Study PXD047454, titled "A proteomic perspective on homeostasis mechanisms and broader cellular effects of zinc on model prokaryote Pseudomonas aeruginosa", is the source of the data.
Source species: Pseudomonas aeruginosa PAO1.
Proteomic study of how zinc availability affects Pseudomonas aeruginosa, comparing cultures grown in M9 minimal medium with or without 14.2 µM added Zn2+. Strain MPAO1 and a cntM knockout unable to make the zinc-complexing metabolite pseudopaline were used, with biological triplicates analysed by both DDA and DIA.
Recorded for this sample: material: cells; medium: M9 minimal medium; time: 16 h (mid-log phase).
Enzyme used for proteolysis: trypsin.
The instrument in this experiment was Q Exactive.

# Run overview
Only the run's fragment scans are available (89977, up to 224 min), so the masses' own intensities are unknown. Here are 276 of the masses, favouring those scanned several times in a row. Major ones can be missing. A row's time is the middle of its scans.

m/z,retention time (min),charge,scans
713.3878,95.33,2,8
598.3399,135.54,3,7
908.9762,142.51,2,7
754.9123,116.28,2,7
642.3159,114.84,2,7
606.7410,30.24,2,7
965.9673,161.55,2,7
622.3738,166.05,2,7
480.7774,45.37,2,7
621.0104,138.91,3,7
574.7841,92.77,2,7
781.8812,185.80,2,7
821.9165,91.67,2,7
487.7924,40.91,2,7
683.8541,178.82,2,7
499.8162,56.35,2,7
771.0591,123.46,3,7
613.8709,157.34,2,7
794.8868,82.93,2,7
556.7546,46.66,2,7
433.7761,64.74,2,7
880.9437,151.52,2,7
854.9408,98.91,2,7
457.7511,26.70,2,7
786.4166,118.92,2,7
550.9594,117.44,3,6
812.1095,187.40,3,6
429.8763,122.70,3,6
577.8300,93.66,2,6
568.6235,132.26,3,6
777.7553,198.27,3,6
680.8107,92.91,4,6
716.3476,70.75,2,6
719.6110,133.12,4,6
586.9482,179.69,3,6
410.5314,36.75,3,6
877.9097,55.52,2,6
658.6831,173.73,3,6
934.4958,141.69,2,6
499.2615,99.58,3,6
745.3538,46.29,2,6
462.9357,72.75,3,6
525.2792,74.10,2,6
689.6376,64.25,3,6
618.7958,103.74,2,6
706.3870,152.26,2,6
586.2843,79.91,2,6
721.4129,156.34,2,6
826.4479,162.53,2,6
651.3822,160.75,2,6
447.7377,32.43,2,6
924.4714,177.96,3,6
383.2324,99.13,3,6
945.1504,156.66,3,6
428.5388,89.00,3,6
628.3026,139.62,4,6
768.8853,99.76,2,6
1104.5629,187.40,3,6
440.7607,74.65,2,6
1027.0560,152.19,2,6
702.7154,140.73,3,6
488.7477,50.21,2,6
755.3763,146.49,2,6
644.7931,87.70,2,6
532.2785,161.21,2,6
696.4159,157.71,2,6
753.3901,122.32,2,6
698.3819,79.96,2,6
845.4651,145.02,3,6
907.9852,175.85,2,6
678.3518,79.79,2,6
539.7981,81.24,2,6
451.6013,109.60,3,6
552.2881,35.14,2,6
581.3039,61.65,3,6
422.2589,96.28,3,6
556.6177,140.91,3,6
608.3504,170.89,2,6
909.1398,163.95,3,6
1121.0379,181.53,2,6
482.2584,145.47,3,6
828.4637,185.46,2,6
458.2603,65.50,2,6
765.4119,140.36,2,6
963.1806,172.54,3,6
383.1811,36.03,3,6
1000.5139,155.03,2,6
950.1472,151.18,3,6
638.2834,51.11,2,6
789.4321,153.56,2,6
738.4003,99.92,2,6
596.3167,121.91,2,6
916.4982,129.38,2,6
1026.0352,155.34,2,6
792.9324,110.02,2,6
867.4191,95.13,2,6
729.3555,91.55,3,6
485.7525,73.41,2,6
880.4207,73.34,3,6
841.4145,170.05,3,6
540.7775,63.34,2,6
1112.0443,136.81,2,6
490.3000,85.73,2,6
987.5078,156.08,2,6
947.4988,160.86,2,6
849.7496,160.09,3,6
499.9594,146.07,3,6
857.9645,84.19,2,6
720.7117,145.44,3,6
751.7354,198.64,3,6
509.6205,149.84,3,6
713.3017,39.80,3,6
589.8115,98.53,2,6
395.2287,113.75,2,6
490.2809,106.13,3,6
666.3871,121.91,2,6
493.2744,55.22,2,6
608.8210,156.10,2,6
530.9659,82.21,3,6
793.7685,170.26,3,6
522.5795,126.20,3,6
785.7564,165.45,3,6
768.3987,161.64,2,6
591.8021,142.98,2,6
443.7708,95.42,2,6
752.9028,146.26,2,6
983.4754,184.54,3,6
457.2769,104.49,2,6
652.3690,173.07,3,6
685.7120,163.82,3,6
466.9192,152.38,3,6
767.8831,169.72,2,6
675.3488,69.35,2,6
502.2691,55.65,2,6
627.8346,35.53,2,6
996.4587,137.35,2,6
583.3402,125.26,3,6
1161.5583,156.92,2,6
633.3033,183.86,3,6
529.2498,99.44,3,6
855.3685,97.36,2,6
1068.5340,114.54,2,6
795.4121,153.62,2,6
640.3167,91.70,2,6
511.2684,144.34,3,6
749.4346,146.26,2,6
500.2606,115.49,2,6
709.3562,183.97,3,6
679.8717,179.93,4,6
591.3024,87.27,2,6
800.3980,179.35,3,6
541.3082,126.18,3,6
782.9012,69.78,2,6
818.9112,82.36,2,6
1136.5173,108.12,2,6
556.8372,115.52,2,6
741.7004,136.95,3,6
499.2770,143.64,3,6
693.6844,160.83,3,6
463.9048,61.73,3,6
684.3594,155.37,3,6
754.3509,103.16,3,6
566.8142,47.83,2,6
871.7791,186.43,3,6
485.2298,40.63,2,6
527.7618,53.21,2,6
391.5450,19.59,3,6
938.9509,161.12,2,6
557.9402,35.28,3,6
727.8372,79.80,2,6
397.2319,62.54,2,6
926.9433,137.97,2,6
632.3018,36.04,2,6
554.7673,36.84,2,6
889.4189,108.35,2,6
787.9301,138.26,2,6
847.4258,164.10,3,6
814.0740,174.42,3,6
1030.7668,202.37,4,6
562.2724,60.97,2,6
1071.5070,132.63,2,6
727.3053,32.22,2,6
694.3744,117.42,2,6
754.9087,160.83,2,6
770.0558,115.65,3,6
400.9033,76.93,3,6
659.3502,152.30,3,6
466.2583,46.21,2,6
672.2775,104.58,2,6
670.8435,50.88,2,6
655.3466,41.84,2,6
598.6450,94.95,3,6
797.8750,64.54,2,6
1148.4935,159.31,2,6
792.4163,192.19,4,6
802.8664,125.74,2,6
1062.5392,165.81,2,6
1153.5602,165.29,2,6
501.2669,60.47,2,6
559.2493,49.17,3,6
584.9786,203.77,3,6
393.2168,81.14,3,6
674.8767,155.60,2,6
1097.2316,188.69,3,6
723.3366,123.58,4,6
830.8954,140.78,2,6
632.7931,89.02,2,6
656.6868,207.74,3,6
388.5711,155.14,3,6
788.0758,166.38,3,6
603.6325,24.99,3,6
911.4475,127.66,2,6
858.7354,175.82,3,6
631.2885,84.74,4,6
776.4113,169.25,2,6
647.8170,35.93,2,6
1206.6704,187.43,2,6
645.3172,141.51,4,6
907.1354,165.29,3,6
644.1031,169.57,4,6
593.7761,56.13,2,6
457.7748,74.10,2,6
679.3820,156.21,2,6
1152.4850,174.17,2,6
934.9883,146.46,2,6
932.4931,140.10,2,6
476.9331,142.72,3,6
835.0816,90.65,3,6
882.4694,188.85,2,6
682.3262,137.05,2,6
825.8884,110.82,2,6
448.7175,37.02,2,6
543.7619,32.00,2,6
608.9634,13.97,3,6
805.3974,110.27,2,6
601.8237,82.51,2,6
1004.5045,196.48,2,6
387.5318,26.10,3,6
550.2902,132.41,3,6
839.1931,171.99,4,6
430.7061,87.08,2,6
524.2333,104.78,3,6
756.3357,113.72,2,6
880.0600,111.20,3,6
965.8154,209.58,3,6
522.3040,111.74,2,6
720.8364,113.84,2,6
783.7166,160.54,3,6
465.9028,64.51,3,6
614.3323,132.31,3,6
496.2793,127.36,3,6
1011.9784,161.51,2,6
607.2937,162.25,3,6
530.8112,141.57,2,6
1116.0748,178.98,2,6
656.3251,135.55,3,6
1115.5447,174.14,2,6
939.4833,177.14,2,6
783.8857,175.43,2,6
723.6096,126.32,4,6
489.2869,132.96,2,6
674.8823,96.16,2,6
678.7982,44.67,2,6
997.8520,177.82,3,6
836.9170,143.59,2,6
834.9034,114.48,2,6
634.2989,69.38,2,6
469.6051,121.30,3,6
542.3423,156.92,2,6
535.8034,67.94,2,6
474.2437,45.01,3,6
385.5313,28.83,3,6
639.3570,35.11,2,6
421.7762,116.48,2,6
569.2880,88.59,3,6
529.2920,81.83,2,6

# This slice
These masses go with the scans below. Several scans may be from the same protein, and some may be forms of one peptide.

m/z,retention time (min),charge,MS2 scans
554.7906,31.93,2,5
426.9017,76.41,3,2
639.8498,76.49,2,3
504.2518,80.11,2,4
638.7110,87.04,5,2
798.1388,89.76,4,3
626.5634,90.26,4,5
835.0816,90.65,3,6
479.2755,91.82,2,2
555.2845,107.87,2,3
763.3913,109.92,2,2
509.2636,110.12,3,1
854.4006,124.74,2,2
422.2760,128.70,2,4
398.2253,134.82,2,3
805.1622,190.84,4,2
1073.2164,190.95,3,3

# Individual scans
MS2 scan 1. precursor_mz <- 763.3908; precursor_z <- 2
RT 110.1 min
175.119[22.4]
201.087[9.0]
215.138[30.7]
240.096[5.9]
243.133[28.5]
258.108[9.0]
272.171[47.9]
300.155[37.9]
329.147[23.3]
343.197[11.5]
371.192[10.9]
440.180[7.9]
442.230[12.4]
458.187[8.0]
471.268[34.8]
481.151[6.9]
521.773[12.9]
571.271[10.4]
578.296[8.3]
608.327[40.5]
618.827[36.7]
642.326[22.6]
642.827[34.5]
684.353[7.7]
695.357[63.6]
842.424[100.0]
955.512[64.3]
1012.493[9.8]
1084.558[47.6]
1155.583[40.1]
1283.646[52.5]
Proposed sequence: LEGAAELFSHAQPR
Match confidence: confident, 99%
Protein: Phosphoribosylformylglycinamidine synthase (purL, Q9HXN2)
Matched peaks:
y1 175.119
AE internal 201.087
a2 215.138
EGA-H2O internal 240.096
b2 243.133
EGA internal 258.108
y2 272.171
b3 300.155
EGAA internal 329.147
a4 343.197
b4 371.192
b5 442.230
y4 471.268
b6 571.271
y10^2 578.296
y5 608.327
y12^2 642.326
y12^2 13C 642.827
b7 684.353
y6 695.357
y7 842.424
y8 955.512
y9 1084.558
y10 1155.583
y12 1283.646

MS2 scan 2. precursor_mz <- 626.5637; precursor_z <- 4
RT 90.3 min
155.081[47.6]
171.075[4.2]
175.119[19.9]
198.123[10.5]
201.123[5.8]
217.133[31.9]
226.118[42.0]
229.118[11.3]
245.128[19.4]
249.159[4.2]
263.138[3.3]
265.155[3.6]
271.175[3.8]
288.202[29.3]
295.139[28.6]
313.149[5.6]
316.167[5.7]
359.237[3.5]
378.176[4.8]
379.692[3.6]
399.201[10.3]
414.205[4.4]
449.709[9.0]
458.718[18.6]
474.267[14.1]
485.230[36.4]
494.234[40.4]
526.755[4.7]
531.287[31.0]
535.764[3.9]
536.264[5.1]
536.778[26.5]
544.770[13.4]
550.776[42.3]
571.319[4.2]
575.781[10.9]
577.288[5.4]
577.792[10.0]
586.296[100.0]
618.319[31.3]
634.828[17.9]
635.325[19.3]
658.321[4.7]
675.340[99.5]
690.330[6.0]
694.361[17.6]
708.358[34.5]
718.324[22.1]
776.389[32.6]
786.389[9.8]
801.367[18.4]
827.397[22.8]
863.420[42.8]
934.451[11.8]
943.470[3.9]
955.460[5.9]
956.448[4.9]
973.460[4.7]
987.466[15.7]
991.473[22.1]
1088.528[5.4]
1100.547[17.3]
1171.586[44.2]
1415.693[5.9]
Proposed sequence: VETHNHPTAIAPFPGASTGSGGEIR
Match confidence: confident, 99%
Protein: Phosphoribosylformylglycinamidine synthase (purL, Q9HXN2)
Matched peaks:
PG internal 155.081
y1 175.119
a2 201.123
PF-CO internal 217.133
PGA internal 226.118
b2 229.118
PF internal 245.128
y2-NH3 271.175
y2 288.202
PGAS internal 313.149
APF internal 316.167
y8-H2O^2 379.692
PFPG internal 399.201
b8-H2O^2 449.709
b8^2 458.718
y4 474.267
b9-H2O^2 485.230
b9^2 494.234
y5 531.287
y12-H2O^2 535.764
y12-H2O^2 13C 536.264
y12^2 544.770
b10^2 550.776
b11-H2O^2 577.288
b11^2 586.296
y6 618.319
b12^2 634.828
b12^2 13C 635.325
b20^3 658.321
y7 675.340
a6 690.330
b13^2 708.358
b6 718.324
y8 776.389
y9 863.420
y10 934.451
b19^2 943.470
y11-H2O 973.460
b9 987.466
y11 991.473
y12 1088.528
b10 1100.547
b11 1171.586
b13 1415.693

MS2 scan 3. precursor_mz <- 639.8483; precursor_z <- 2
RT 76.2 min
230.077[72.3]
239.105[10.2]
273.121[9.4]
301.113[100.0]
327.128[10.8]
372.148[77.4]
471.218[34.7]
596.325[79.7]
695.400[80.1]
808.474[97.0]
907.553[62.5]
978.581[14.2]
Proposed sequence: DNAAVIVGHVAGR
Match confidence: confident, 99%
Protein: Phosphoribosylformylglycinamidine synthase (purL, Q9HXN2)
Matched peaks:
b2 230.077
a3 273.121
b3 301.113
b4 372.148
b5 471.218
y6 596.325
y7 695.400
y8 808.474
y9 907.553
y10 978.581

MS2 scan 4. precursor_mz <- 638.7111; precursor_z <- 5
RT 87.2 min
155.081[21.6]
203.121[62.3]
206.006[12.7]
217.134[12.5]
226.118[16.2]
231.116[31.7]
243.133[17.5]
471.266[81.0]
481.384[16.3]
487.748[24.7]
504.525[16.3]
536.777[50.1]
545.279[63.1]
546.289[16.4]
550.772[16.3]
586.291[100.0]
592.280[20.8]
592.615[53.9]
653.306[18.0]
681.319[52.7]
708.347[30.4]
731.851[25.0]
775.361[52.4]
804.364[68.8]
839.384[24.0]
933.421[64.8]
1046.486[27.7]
Compared with scan 2, this peptide measures about 686.29 Da heavier. Shared peaks include scan 2's b10^2, b11^2 and b13^2.
Proposed sequence: VETHNHPTAIAPFPGASTGSGGEIRDEGATGR
Match confidence: fairly confident, 90%
Protein: Phosphoribosylformylglycinamidine synthase (purL, Q9HXN2)
Matched peaks:
PGA internal 226.118
y9^2 487.748
b10^2 550.772
b11^2 586.291
y19^3 592.280
y14^2 681.319
b13^2 708.347
y15^2 731.851
y16^2 775.361
y18^2 839.384

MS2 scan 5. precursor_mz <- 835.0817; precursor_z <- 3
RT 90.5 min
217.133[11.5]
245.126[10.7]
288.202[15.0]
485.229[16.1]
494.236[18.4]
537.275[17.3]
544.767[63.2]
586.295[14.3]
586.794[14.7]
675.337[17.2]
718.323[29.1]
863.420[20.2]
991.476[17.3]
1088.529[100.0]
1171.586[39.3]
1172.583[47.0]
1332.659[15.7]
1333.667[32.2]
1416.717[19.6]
The same neutral mass as scan 2, in a different charge state and at about the same time. The peaks in common include that scan's b11, b11^2, y2, y7, y9, y11, y12 and y12^2.
Proposed sequence: VETHNHPTAIAPFPGASTGSGGEIR
Match confidence: fairly confident, 90%
Protein: Phosphoribosylformylglycinamidine synthase (purL, Q9HXN2)
Matched peaks:
PF-CO internal 217.133
PF internal 245.126
y2 288.202
b9-H2O^2 485.229
b9^2 494.236
y12^2 544.767
b11^2 586.295
b11^2 13C 586.794
y7 675.337
b6 718.323
y9 863.420
y11 991.476
y12 1088.529
b11 1171.586
b11 13C 1172.583
y14 1332.659

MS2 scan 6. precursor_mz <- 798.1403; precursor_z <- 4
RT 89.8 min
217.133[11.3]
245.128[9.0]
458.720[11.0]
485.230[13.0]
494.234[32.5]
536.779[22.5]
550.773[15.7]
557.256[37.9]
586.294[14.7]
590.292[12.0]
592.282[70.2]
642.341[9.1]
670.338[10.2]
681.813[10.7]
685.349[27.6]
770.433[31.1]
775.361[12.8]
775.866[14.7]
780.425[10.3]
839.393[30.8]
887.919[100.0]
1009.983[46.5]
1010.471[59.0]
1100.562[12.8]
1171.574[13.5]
The same neutral mass as scan 4, at another charge, but 3 min later. Shared peaks include that scan's b10^2, b11^2, y16^2, y18^2 and y19^3.
Proposed sequence: VETHNHPTAIAPFPGASTGSGGEIRDEGATGR
Match confidence: fairly confident, 90%
Protein: Phosphoribosylformylglycinamidine synthase (purL, Q9HXN2)
Matched peaks:
PF-CO internal 217.133
PF internal 245.128
b8^2 458.720
b9-H2O^2 485.230
b9^2 494.234
b10^2 550.773
b11^2 586.294
y6 590.292
y19^3 592.282
y16^2 775.361
y16^2 13C 775.866
y18^2 839.393
y19^2 887.919
y21^2 1009.983
b10 1100.562
b11 1171.574

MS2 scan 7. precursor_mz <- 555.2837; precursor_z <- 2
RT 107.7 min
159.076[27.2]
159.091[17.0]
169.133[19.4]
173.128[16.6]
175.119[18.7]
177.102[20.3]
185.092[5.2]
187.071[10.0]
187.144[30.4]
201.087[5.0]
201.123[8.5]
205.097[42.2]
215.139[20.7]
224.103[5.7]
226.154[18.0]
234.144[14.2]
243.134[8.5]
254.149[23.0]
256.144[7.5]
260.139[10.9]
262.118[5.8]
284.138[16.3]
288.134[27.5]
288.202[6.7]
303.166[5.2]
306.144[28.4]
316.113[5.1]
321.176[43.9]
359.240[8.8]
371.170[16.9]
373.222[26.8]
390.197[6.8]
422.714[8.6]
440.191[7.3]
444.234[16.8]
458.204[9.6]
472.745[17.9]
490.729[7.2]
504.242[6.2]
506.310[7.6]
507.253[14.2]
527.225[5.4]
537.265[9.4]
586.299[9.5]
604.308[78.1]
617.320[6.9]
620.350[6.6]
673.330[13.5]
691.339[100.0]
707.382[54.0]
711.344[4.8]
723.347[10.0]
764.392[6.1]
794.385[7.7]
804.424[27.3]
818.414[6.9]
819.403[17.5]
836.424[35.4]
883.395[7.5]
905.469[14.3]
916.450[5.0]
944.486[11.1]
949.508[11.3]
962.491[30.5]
Proposed sequence: FGTISPWSSK
Match confidence: confident, 99%
Protein: Phosphoribosylformylglycinamidine synthase (purL, Q9HXN2)
Matched peaks:
immonium W 159.091
IS-CO internal 173.128
a2 177.102
SP internal 185.092
TI-CO internal 187.144
IS internal 201.123
b2 205.097
TI internal 215.139
y2 234.144
PW-CO internal 256.144
PW internal 284.138
b3-H2O 288.134
y3-H2O 303.166
b3 306.144
y3 321.176
SPW internal 371.170
y8-H2O^2 444.234
SPWS internal 458.204
y9-H2O^2 472.745
y4 507.253
y5-H2O 586.299
y5 604.308
y6-H2O 673.330
y6 691.339
y7 804.424
y8 905.469
y9-H2O 944.486
y9 962.491
Likely also present: ASLESNFALR, 2+, precursor 554.29. Ions: b2 159.076, y1 175.119, y2 288.202, y3 359.240, y4 506.310, y5 620.350, y6 707.382, y7 836.424, y8 949.508

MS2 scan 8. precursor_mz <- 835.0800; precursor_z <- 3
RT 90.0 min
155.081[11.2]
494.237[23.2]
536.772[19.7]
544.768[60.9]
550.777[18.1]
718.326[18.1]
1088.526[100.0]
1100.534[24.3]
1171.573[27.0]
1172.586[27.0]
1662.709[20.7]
The same precursor as scan 5. Shared peaks include that scan's b6, b9^2, b11, y12 and y12^2.
Proposed sequence: VETHNHPTAIAPFPGASTGSGGEIR
Match confidence: tentative, 60%
Protein: Phosphoribosylformylglycinamidine synthase (purL, Q9HXN2), if the peptide is right
Matched peaks:
PG internal 155.081
b9^2 494.237
y12^2 544.768
b10^2 550.777
b6 718.326
y12 1088.526
b10 1100.534
b11 1171.573
b11 13C 1172.586

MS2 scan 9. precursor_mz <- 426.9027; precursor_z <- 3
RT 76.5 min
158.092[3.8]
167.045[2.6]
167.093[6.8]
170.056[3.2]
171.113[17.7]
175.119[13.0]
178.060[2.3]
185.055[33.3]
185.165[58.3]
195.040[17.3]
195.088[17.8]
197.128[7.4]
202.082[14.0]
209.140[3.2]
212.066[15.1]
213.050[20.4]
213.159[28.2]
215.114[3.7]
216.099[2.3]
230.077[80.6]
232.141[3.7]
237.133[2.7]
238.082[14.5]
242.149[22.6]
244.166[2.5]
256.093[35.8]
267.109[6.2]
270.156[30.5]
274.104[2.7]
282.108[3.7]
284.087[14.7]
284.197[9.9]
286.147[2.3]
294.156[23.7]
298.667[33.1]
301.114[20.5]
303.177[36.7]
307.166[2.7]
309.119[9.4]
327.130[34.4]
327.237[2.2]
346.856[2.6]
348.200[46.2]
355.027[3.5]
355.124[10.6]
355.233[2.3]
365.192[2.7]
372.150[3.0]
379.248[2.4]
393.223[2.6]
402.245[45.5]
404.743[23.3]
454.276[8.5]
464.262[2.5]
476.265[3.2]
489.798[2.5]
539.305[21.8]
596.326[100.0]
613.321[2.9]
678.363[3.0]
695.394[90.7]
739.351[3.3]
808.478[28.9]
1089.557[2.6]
Same neutral mass as scan 3, at another charge and at about the same time. The peaks in common include that scan's b2, b3, b4, y6, y7 and y8.
Proposed sequence: DNAAVIVGHVAGR
Match confidence: confident, 99%
Protein: Phosphoribosylformylglycinamidine synthase (purL, Q9HXN2)
Matched peaks:
y1-NH3 158.092
GH-CO internal 167.093
AV internal 171.113
y1 175.119
VI-CO internal 185.165
GH internal 195.088
a2 202.082
HV-CO internal 209.140
b2-H2O 212.066
b2-NH3 213.050
VI internal 213.159
y2-NH3 215.114
b2 230.077
y2 232.141
HV internal 237.133
AAV internal 242.149
y5^2 270.156
b3-NH3 284.087
AVI internal 284.197
y3-NH3 286.147
VGH internal 294.156
y6^2 298.667
b3 301.114
y3 303.177
y7^2 348.200
b4-NH3 355.124
AAVI internal 355.233
GHVA internal 365.192
b4 372.150
VGHV internal 393.223
y4 402.245
y8^2 404.743
y9^2 454.276
y10^2 489.798
y5 539.305
y6 596.326
y7-NH3 678.363
y7 695.394
y8 808.478

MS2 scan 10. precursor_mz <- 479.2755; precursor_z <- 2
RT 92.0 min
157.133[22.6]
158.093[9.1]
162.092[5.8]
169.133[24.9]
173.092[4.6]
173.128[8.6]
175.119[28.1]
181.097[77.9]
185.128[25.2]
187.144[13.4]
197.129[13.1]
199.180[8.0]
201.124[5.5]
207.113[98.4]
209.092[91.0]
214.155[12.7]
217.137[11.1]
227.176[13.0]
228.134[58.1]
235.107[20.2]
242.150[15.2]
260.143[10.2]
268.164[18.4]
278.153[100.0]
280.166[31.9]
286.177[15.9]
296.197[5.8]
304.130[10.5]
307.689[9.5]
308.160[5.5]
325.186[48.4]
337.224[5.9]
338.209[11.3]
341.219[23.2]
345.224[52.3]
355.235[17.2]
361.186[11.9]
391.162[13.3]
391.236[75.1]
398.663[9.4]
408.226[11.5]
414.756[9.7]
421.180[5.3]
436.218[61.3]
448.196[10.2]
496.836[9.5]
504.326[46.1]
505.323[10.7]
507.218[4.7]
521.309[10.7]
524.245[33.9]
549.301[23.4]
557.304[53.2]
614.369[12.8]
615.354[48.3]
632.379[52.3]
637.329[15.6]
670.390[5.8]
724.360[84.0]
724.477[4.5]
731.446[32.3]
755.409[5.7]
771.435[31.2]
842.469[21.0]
Proposed sequence: EPVQILMK
Match confidence: confident, 98%
Protein: Phosphoribosylformylglycinamidine synthase (purL, Q9HXN2)
Matched peaks:
b2-H2O 209.092
y2-H2O 260.143
y2 278.153
b3-H2O 308.160
PVQ internal 325.186
VQI internal 341.219
QIL internal 355.235
y3 391.236
y7^2 414.756
b4-H2O 436.218
y4 504.326
b5-H2O 549.301
y5-NH3 615.354
y5 632.379
y6 731.446

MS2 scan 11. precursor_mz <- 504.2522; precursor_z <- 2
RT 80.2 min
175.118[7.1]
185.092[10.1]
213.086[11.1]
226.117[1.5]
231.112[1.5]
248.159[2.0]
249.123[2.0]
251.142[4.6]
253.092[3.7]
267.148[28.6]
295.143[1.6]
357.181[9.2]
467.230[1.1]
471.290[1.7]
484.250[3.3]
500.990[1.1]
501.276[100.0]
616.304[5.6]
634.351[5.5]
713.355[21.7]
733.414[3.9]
Proposed sequence: FFPDPQTR
Match confidence: confident, 99%
Protein: Phosphoribosylformylglycinamidine synthase (purL, Q9HXN2)
Matched peaks:
y1 175.118
PD-CO internal 185.092
PD internal 213.086
PQ internal 226.117
y4^2 251.142
a2 267.148
b2 295.143
y6^2 357.181
y4-NH3 484.250
y4 501.276
y5 616.304
y6 713.355

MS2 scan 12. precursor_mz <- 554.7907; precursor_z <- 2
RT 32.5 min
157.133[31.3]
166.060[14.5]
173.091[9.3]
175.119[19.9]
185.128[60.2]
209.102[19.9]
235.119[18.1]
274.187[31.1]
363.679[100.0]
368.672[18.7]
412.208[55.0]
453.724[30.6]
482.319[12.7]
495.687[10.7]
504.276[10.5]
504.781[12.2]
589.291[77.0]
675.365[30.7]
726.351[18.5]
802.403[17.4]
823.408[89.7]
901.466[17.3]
Proposed sequence: IATPHGEEVR
Match confidence: confident, 99%
Protein: Phosphoribosylformylglycinamidine synthase (purL, Q9HXN2)
Matched peaks:
a2 157.133
AT internal 173.091
y1 175.119
b2 185.128
PH internal 235.119
y2 274.187
y6^2 363.679
y7^2 412.208
y8-H2O^2 453.724
y5 589.291
y6 726.351
y7 823.408

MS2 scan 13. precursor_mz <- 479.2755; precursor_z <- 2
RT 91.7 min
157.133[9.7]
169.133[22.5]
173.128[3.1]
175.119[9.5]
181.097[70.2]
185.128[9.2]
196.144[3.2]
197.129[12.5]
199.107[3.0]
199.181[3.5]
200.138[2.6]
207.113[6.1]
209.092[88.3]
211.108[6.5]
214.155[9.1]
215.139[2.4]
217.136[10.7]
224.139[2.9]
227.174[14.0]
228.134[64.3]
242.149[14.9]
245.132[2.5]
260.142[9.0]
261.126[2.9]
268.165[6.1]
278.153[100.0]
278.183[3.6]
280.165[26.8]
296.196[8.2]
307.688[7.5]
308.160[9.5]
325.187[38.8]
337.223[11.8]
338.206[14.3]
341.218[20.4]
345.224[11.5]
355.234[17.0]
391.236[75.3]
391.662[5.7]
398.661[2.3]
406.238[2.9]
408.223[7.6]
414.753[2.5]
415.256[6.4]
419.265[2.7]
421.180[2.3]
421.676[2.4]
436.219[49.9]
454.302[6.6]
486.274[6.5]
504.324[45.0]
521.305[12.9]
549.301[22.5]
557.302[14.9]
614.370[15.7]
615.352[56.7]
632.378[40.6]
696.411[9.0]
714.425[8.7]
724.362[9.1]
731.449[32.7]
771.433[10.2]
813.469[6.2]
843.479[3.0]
Same precursor as scan 10 and at about the same time. Recurring here: that scan's y2, y3, y4, y5, y6 and y7^2.
Proposed sequence: EPVQILMK
Match confidence: confident, 99%
Protein: Phosphoribosylformylglycinamidine synthase (purL, Q9HXN2)
Matched peaks:
PV-CO internal 169.133
PV internal 197.129
a2 199.107
IL-CO internal 199.181
VQ-CO internal 200.138
b2-H2O 209.092
QI-CO internal 214.155
LM-CO internal 217.136
IL internal 227.174
VQ internal 228.134
QI internal 242.149
LM internal 245.132
y2-H2O 260.142
y2-NH3 261.126
y2 278.153
b3-H2O 308.160
PVQ internal 325.187
VQI internal 341.218
QIL internal 355.234
y3 391.236
y7-NH3^2 406.238
y7^2 414.753
b4-H2O 436.219
VQIL internal 454.302
QILM internal 486.274
y4 504.324
b5-H2O 549.301
y5-NH3 615.352
y5 632.378
y6-NH3 714.425
y6 731.449

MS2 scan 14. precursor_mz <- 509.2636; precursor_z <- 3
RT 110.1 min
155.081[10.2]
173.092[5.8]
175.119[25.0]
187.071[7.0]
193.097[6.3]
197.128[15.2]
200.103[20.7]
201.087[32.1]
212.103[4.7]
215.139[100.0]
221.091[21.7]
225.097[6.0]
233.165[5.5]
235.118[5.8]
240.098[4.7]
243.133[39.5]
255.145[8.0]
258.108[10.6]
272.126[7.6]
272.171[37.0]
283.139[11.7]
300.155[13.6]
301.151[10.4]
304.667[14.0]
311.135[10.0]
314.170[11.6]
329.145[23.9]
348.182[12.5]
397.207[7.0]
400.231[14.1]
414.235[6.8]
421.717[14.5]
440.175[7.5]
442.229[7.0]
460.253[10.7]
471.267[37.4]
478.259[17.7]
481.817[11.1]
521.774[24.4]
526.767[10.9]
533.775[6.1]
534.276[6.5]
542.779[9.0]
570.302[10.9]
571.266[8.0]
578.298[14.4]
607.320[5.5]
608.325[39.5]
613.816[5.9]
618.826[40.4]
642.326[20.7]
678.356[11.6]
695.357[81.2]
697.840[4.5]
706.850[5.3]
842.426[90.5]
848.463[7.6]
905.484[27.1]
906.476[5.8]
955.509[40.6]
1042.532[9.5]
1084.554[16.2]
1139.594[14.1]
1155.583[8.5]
Same neutral mass as scan 1, in a different charge state and at about the same time. Recurring here: that scan's y5, y6, y7, y8, y9, y10, y10^2 and y12^2.
Proposed sequence: LEGAAELFSHAQPR
Match confidence: confident, 99%
Protein: Phosphoribosylformylglycinamidine synthase (purL, Q9HXN2)
Matched peaks:
AE-CO internal 173.092
y1 175.119
EG internal 187.071
AQ internal 200.103
AE internal 201.087
a2 215.139
SH internal 225.097
EGA-H2O internal 240.098
b2 243.133
y2-NH3 255.145
EGA internal 258.108
AAE internal 272.126
y2 272.171
b3 300.155
y5^2 304.667
AEL internal 314.170
EGAA internal 329.145
y6^2 348.182
y3 400.231
a5 414.235
y7^2 421.717
b5 442.229
y4 471.267
y8^2 478.259
y9-H2O^2 533.775
y9-H2O^2 13C 534.276
y9^2 542.779
b6 571.266
y10^2 578.298
y5 608.325
y11^2 613.816
y12^2 642.326
y6 695.357
y13-H2O^2 697.840
y13^2 706.850
y7 842.426
y8 955.509
y9 1084.554
y10 1155.583

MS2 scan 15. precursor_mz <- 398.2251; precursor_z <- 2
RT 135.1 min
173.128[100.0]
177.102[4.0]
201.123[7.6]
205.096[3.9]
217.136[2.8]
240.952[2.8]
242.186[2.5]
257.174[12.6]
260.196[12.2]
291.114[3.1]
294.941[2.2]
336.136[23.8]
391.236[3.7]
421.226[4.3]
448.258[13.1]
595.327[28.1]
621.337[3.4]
Proposed sequence: SLFGMIK
Match confidence: confident, 99%
Protein: Phosphoribosylformylglycinamidine synthase (purL, Q9HXN2)
Matched peaks:
a2 173.128
FG-CO internal 177.102
b2 201.123
FG internal 205.096
y2-H2O 242.186
y2 260.196
FGM internal 336.136
y3 391.236
y4 448.258
y5 595.327

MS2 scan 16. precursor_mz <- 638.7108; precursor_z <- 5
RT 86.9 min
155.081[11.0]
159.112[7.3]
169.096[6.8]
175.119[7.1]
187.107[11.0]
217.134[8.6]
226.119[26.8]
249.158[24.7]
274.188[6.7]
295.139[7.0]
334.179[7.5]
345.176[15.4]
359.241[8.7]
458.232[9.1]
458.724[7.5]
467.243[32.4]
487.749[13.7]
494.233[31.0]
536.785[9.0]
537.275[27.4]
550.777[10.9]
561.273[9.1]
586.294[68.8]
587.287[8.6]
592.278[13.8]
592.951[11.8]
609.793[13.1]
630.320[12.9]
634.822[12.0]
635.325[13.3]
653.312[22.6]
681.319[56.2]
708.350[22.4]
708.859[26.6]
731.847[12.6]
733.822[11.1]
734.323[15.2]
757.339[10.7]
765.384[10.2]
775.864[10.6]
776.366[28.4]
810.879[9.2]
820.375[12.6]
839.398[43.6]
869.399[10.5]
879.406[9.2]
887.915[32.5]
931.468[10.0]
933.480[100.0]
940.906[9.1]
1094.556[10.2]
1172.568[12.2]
Same precursor as scan 4 and at about the same time. The peaks in common include that scan's b10^2, b11^2, b13^2, y9^2, y14^2, y15^2, y18^2 and y19^3.
Proposed sequence: VETHNHPTAIAPFPGASTGSGGEIRDEGATGR
Match confidence: fairly confident, 90%
Protein: Phosphoribosylformylglycinamidine synthase (purL, Q9HXN2)
Matched peaks:
y1 175.119
PGA internal 226.119
b8^2 458.724
y9^2 487.749
b9^2 494.233
b10^2 550.777
b11^2 586.294
y19^3 592.278
b12^2 634.822
b12^2 13C 635.325
y14^2 681.319
b13^2 708.350
y15^2 731.847
y17^2 810.879
y18^2 839.398
y19-NH3^2 879.406
y19^2 887.915

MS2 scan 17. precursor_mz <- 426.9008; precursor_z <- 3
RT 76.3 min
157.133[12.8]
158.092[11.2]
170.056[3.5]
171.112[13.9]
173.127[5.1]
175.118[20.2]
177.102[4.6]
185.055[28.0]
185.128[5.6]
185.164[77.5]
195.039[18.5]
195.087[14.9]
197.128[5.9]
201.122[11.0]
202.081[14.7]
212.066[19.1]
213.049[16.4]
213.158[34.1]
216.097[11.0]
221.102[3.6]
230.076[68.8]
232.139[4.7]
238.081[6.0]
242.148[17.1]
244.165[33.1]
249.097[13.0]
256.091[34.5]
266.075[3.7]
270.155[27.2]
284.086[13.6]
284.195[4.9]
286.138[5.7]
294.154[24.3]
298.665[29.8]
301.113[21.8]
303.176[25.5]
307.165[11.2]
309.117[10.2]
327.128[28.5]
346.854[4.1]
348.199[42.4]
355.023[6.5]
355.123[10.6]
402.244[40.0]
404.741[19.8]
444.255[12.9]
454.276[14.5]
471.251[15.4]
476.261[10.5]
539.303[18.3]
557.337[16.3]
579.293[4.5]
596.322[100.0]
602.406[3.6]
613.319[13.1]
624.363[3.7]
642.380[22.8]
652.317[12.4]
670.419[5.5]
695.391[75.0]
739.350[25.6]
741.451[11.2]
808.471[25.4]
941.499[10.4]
The same neutral mass as scan 3, at another charge and at about the same time. Recurring here: scan 3's b2, b3, y6, y7 and y8.
Proposed sequence: DNAAVIVGHVAGR
Match confidence: confident, 99%
Protein: Phosphoribosylformylglycinamidine synthase (purL, Q9HXN2)
Matched peaks:
y1-NH3 158.092
AV internal 171.112
y1 175.118
VI-CO internal 185.164
GH internal 195.087
a2 202.081
b2-H2O 212.066
b2-NH3 213.049
VI internal 213.158
b2 230.076
y2 232.139
AAV internal 242.148
y5^2 270.155
b3-NH3 284.086
AVI internal 284.195
VGH internal 294.154
y6^2 298.665
b3 301.113
y3 303.176
y7^2 348.199
b4-NH3 355.123
y4 402.244
y8^2 404.741
y9^2 454.276
y5 539.303
y6-NH3 579.293
y6 596.322
y7 695.391
y8 808.471

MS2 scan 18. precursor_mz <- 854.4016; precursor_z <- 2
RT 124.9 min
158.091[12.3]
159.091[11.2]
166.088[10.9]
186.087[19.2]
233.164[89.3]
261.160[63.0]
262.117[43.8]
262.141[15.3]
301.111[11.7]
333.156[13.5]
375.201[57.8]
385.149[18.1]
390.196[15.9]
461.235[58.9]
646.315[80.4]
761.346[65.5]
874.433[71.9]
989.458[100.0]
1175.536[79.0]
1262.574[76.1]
Proposed sequence: IFNASWDIDGQAQDK
Match confidence: confident, 99%
Protein: Phosphoribosylformylglycinamidine synthase (purL, Q9HXN2)
Matched peaks:
NA-CO internal 158.091
immonium W 159.091
NA internal 186.087
a2 233.164
b2 261.160
FN internal 262.117
y2 262.141
FNA internal 333.156
b3 375.201
y3 390.196
y4 461.235
y6 646.315
y7 761.346
y8 874.433
y9 989.458
y10 1175.536
y11 1262.574

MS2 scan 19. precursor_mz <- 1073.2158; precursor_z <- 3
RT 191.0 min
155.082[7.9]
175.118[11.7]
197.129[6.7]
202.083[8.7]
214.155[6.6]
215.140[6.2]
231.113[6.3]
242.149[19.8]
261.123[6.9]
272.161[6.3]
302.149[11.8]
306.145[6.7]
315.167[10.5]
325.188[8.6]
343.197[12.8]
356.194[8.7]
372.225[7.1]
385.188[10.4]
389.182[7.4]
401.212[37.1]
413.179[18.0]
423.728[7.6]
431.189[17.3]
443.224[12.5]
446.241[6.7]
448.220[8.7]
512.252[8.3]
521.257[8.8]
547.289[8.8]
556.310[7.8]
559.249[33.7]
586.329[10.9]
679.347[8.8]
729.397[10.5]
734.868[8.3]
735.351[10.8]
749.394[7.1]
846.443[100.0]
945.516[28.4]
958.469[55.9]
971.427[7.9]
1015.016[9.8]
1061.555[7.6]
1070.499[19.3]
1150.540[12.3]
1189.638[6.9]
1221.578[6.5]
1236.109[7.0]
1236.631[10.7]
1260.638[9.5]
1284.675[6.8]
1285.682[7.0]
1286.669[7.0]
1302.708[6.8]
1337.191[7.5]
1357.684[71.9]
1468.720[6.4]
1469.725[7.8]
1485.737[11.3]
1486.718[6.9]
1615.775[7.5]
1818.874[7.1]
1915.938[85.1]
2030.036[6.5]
Proposed sequence: AGLTGFTVSNLQIPGFEQPWEVPYGKPER
Match confidence: confident, 99%
Protein: Phosphoribosylformylglycinamidine synthase (purL, Q9HXN2)
Matched peaks:
PG internal 155.082
y1 175.118
VP internal 197.129
SN internal 202.083
a3 214.155
LT internal 215.140
b3 242.149
PY internal 261.123
GLT internal 272.161
PGF internal 302.149
TGF internal 306.145
SNL internal 315.167
b4-H2O 325.188
b4 343.197
NLQ internal 356.194
y3 401.212
PWE internal 413.179
y7^2 423.728
PGFE internal 431.189
SNLQ internal 443.224
PYGK internal 446.241
PWEV internal 512.252
b6 547.289
PGFEQ internal 559.249
y5 586.329
y11^2 679.347
b8-H2O 729.397
y12-NH3^2 734.868
y6 749.394
y7 846.443
y8 945.516
y16^2 958.469
y17^2 1015.016
b11 1061.555
b12 1189.638
y21^2 1236.109
y10 1260.638
b13-H2O 1284.675
b13-NH3 1285.682
b13 1302.708
y11 1357.684
y12-NH3 1468.720
y12-NH3 13C 1469.725
y12 1485.737
y15 1818.874
y16 1915.938

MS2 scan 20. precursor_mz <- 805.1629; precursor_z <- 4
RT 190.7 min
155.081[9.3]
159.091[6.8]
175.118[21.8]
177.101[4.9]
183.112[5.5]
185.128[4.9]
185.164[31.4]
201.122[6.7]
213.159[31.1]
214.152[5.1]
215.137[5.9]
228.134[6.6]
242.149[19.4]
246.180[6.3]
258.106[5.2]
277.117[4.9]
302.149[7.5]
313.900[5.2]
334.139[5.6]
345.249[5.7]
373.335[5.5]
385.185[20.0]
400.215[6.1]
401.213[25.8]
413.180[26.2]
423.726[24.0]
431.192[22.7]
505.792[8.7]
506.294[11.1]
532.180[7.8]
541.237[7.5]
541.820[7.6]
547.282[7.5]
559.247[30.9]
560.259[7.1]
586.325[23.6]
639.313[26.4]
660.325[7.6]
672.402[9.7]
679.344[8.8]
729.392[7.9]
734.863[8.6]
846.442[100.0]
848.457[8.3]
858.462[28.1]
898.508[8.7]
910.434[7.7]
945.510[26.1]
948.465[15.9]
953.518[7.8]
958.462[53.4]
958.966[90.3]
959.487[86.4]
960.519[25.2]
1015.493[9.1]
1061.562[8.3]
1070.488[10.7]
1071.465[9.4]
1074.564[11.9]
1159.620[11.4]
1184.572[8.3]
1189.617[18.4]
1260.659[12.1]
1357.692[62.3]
Same neutral mass as scan 19, at another charge and at about the same time. Shared peaks include scan 19's y3, y5, y7, y7^2, y8, y11, y11^2 and y16^2.
Proposed sequence: AGLTGFTVSNLQIPGFEQPWEVPYGKPER
Match confidence: confident, 99%
Protein: Phosphoribosylformylglycinamidine synthase (purL, Q9HXN2)
Matched peaks:
PG internal 155.081
immonium W 159.091
y1 175.118
TV-H2O internal 183.112
TV internal 201.122
a3 214.152
LT internal 215.137
NL internal 228.134
b3 242.149
EQ internal 258.106
FE internal 277.117
PGF internal 302.149
GFE internal 334.139
b5 400.215
y3 401.213
PWE internal 413.180
y7^2 423.726
PGFE internal 431.192
EQPW internal 541.237
b6 547.282
PGFEQ internal 559.247
y5 586.325
y16^3 639.313
y11^2 679.344
b8-H2O 729.392
y12-NH3^2 734.863
y7 846.442
y8 945.510
b10 948.465
y16^2 958.462
y16^2 13C 958.966
b11 1061.562
y9 1074.564
b12 1189.617
y11 1357.692
Likely also present: VLAESGLNIIAATSLTDAAQQVVK, 3+, precursor 804.78. Ions: b2 213.159, y2 246.180, y3 345.249, y6 672.402, y8 858.462, y11 1159.620

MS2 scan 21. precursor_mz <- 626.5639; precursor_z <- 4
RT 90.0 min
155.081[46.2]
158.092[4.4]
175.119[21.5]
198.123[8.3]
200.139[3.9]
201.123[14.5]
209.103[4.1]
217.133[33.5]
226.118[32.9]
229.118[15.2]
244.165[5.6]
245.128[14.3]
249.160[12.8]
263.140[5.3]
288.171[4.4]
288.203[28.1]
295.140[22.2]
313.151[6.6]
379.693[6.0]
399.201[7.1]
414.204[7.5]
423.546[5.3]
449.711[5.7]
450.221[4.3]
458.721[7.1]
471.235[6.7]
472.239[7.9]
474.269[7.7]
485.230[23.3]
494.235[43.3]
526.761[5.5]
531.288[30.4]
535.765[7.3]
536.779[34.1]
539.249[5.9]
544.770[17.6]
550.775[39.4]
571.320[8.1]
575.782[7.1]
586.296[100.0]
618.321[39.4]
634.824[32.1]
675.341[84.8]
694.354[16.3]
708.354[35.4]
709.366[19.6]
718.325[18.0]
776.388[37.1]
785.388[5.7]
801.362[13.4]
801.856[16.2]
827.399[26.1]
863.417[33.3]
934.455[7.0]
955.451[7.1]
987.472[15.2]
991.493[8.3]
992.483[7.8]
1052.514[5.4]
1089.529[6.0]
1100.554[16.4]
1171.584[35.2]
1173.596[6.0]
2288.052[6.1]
Same precursor as scan 2 and at about the same time. The peaks in common include that scan's y5, y6, y7, y8, y9, y10, y11 and y12^2.
Proposed sequence: VETHNHPTAIAPFPGASTGSGGEIR
Match confidence: confident, 99%
Protein: Phosphoribosylformylglycinamidine synthase (purL, Q9HXN2)
Matched peaks:
PG internal 155.081
y1-NH3 158.092
y1 175.119
a2 201.123
PF-CO internal 217.133
PGA internal 226.118
b2 229.118
PF internal 245.128
y2 288.203
PGAS internal 313.151
y8-H2O^2 379.693
PFPG internal 399.201
b12^3 423.546
b8-H2O^2 449.711
b8^2 458.721
y4 474.269
b9-H2O^2 485.230
b9^2 494.235
y5 531.288
y12-H2O^2 535.765
y12^2 544.770
b10^2 550.775
b11^2 586.296
y6 618.321
b12^2 634.824
y7 675.341
b13^2 708.354
b6 718.325
y8 776.388
b15^2 785.388
y9 863.417
y10 934.455
b9 987.472
y11 991.493
b10 1100.554
b11 1171.584

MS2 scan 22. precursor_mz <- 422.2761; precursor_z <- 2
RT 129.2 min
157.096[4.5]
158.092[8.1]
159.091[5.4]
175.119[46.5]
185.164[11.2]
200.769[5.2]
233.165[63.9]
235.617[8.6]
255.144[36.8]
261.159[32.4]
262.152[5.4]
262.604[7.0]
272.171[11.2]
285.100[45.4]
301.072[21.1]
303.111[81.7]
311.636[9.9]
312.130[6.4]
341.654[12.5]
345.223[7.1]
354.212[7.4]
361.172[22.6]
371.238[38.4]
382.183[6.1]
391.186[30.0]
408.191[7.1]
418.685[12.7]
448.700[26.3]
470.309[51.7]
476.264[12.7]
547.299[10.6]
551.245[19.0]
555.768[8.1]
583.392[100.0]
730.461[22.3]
Proposed sequence: LFLVVPR
Match confidence: confident, 99%
Protein: Phosphoribosylformylglycinamidine synthase (purL, Q9HXN2)
Matched peaks:
y1-NH3 158.092
y1 175.119
a2 233.165
y2-NH3 255.144
b2 261.159
y2 272.171
y3-NH3 354.212
y3 371.238
y4 470.309
y5 583.392
y6 730.461

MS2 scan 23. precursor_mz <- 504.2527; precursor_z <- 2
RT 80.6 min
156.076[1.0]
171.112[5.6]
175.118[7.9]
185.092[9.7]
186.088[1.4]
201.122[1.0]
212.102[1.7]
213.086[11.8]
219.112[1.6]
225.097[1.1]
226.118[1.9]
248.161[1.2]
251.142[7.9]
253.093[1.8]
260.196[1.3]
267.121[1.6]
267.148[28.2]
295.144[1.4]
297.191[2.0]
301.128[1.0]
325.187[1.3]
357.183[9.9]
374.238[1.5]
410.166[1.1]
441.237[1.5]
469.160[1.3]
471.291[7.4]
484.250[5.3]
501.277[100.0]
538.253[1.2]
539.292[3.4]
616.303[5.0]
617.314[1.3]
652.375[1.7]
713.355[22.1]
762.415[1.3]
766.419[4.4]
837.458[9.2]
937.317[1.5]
The same precursor as scan 11 and at about the same time. Shared peaks include scan 11's b2, y1, y4, y4^2, y5, y6 and y6^2.
Proposed sequence: FFPDPQTR
Match confidence: fairly confident, 95%
Protein: Phosphoribosylformylglycinamidine synthase (purL, Q9HXN2)
Matched peaks:
y1 175.118
PD-CO internal 185.092
PD internal 213.086
PQ internal 226.118
y4^2 251.142
a2 267.148
b2 295.144
y6^2 357.183
y4-NH3 484.250
y4 501.277
y5 616.303
y6 713.355

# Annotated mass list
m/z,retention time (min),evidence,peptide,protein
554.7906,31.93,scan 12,IATPHGEEVR,purL
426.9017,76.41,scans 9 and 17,DNAAVIVGHVAGR,purL
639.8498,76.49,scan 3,DNAAVIVGHVAGR,purL
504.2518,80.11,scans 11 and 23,FFPDPQTR,purL
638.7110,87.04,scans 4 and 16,VETHNHPTAIAPFPGASTGSGGEIRDEGATGR,purL
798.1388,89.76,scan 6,VETHNHPTAIAPFPGASTGSGGEIRDEGATGR,purL
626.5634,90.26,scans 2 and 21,VETHNHPTAIAPFPGASTGSGGEIR,purL
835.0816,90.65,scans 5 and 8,VETHNHPTAIAPFPGASTGSGGEIR,purL
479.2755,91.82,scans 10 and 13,EPVQILMK,purL
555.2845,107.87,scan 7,FGTISPWSSK,purL
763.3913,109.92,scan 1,LEGAAELFSHAQPR,purL
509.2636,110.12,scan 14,LEGAAELFSHAQPR,purL
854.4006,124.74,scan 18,IFNASWDIDGQAQDK,purL
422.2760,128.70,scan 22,LFLVVPR,purL
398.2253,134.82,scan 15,SLFGMIK,purL
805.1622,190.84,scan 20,AGLTGFTVSNLQIPGFEQPWEVPYGKPER,purL
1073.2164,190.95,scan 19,AGLTGFTVSNLQIPGFEQPWEVPYGKPER,purL

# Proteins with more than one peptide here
- Scans 1, 2, 3, 4, 5, 6, 7, 9, 10, 11, 12, 13, 14, 15, 16, 17, 18, 19, 20, 21, 22 and 23: 12 peptides of Phosphoribosylformylglycinamidine synthase (purL, Q9HXN2). These scans cover residues 73-89, 141-154, 219-240, 256-276, 283-322, 328-356 and 394-403 of its 1298 residues. Scan 8 may belong here too.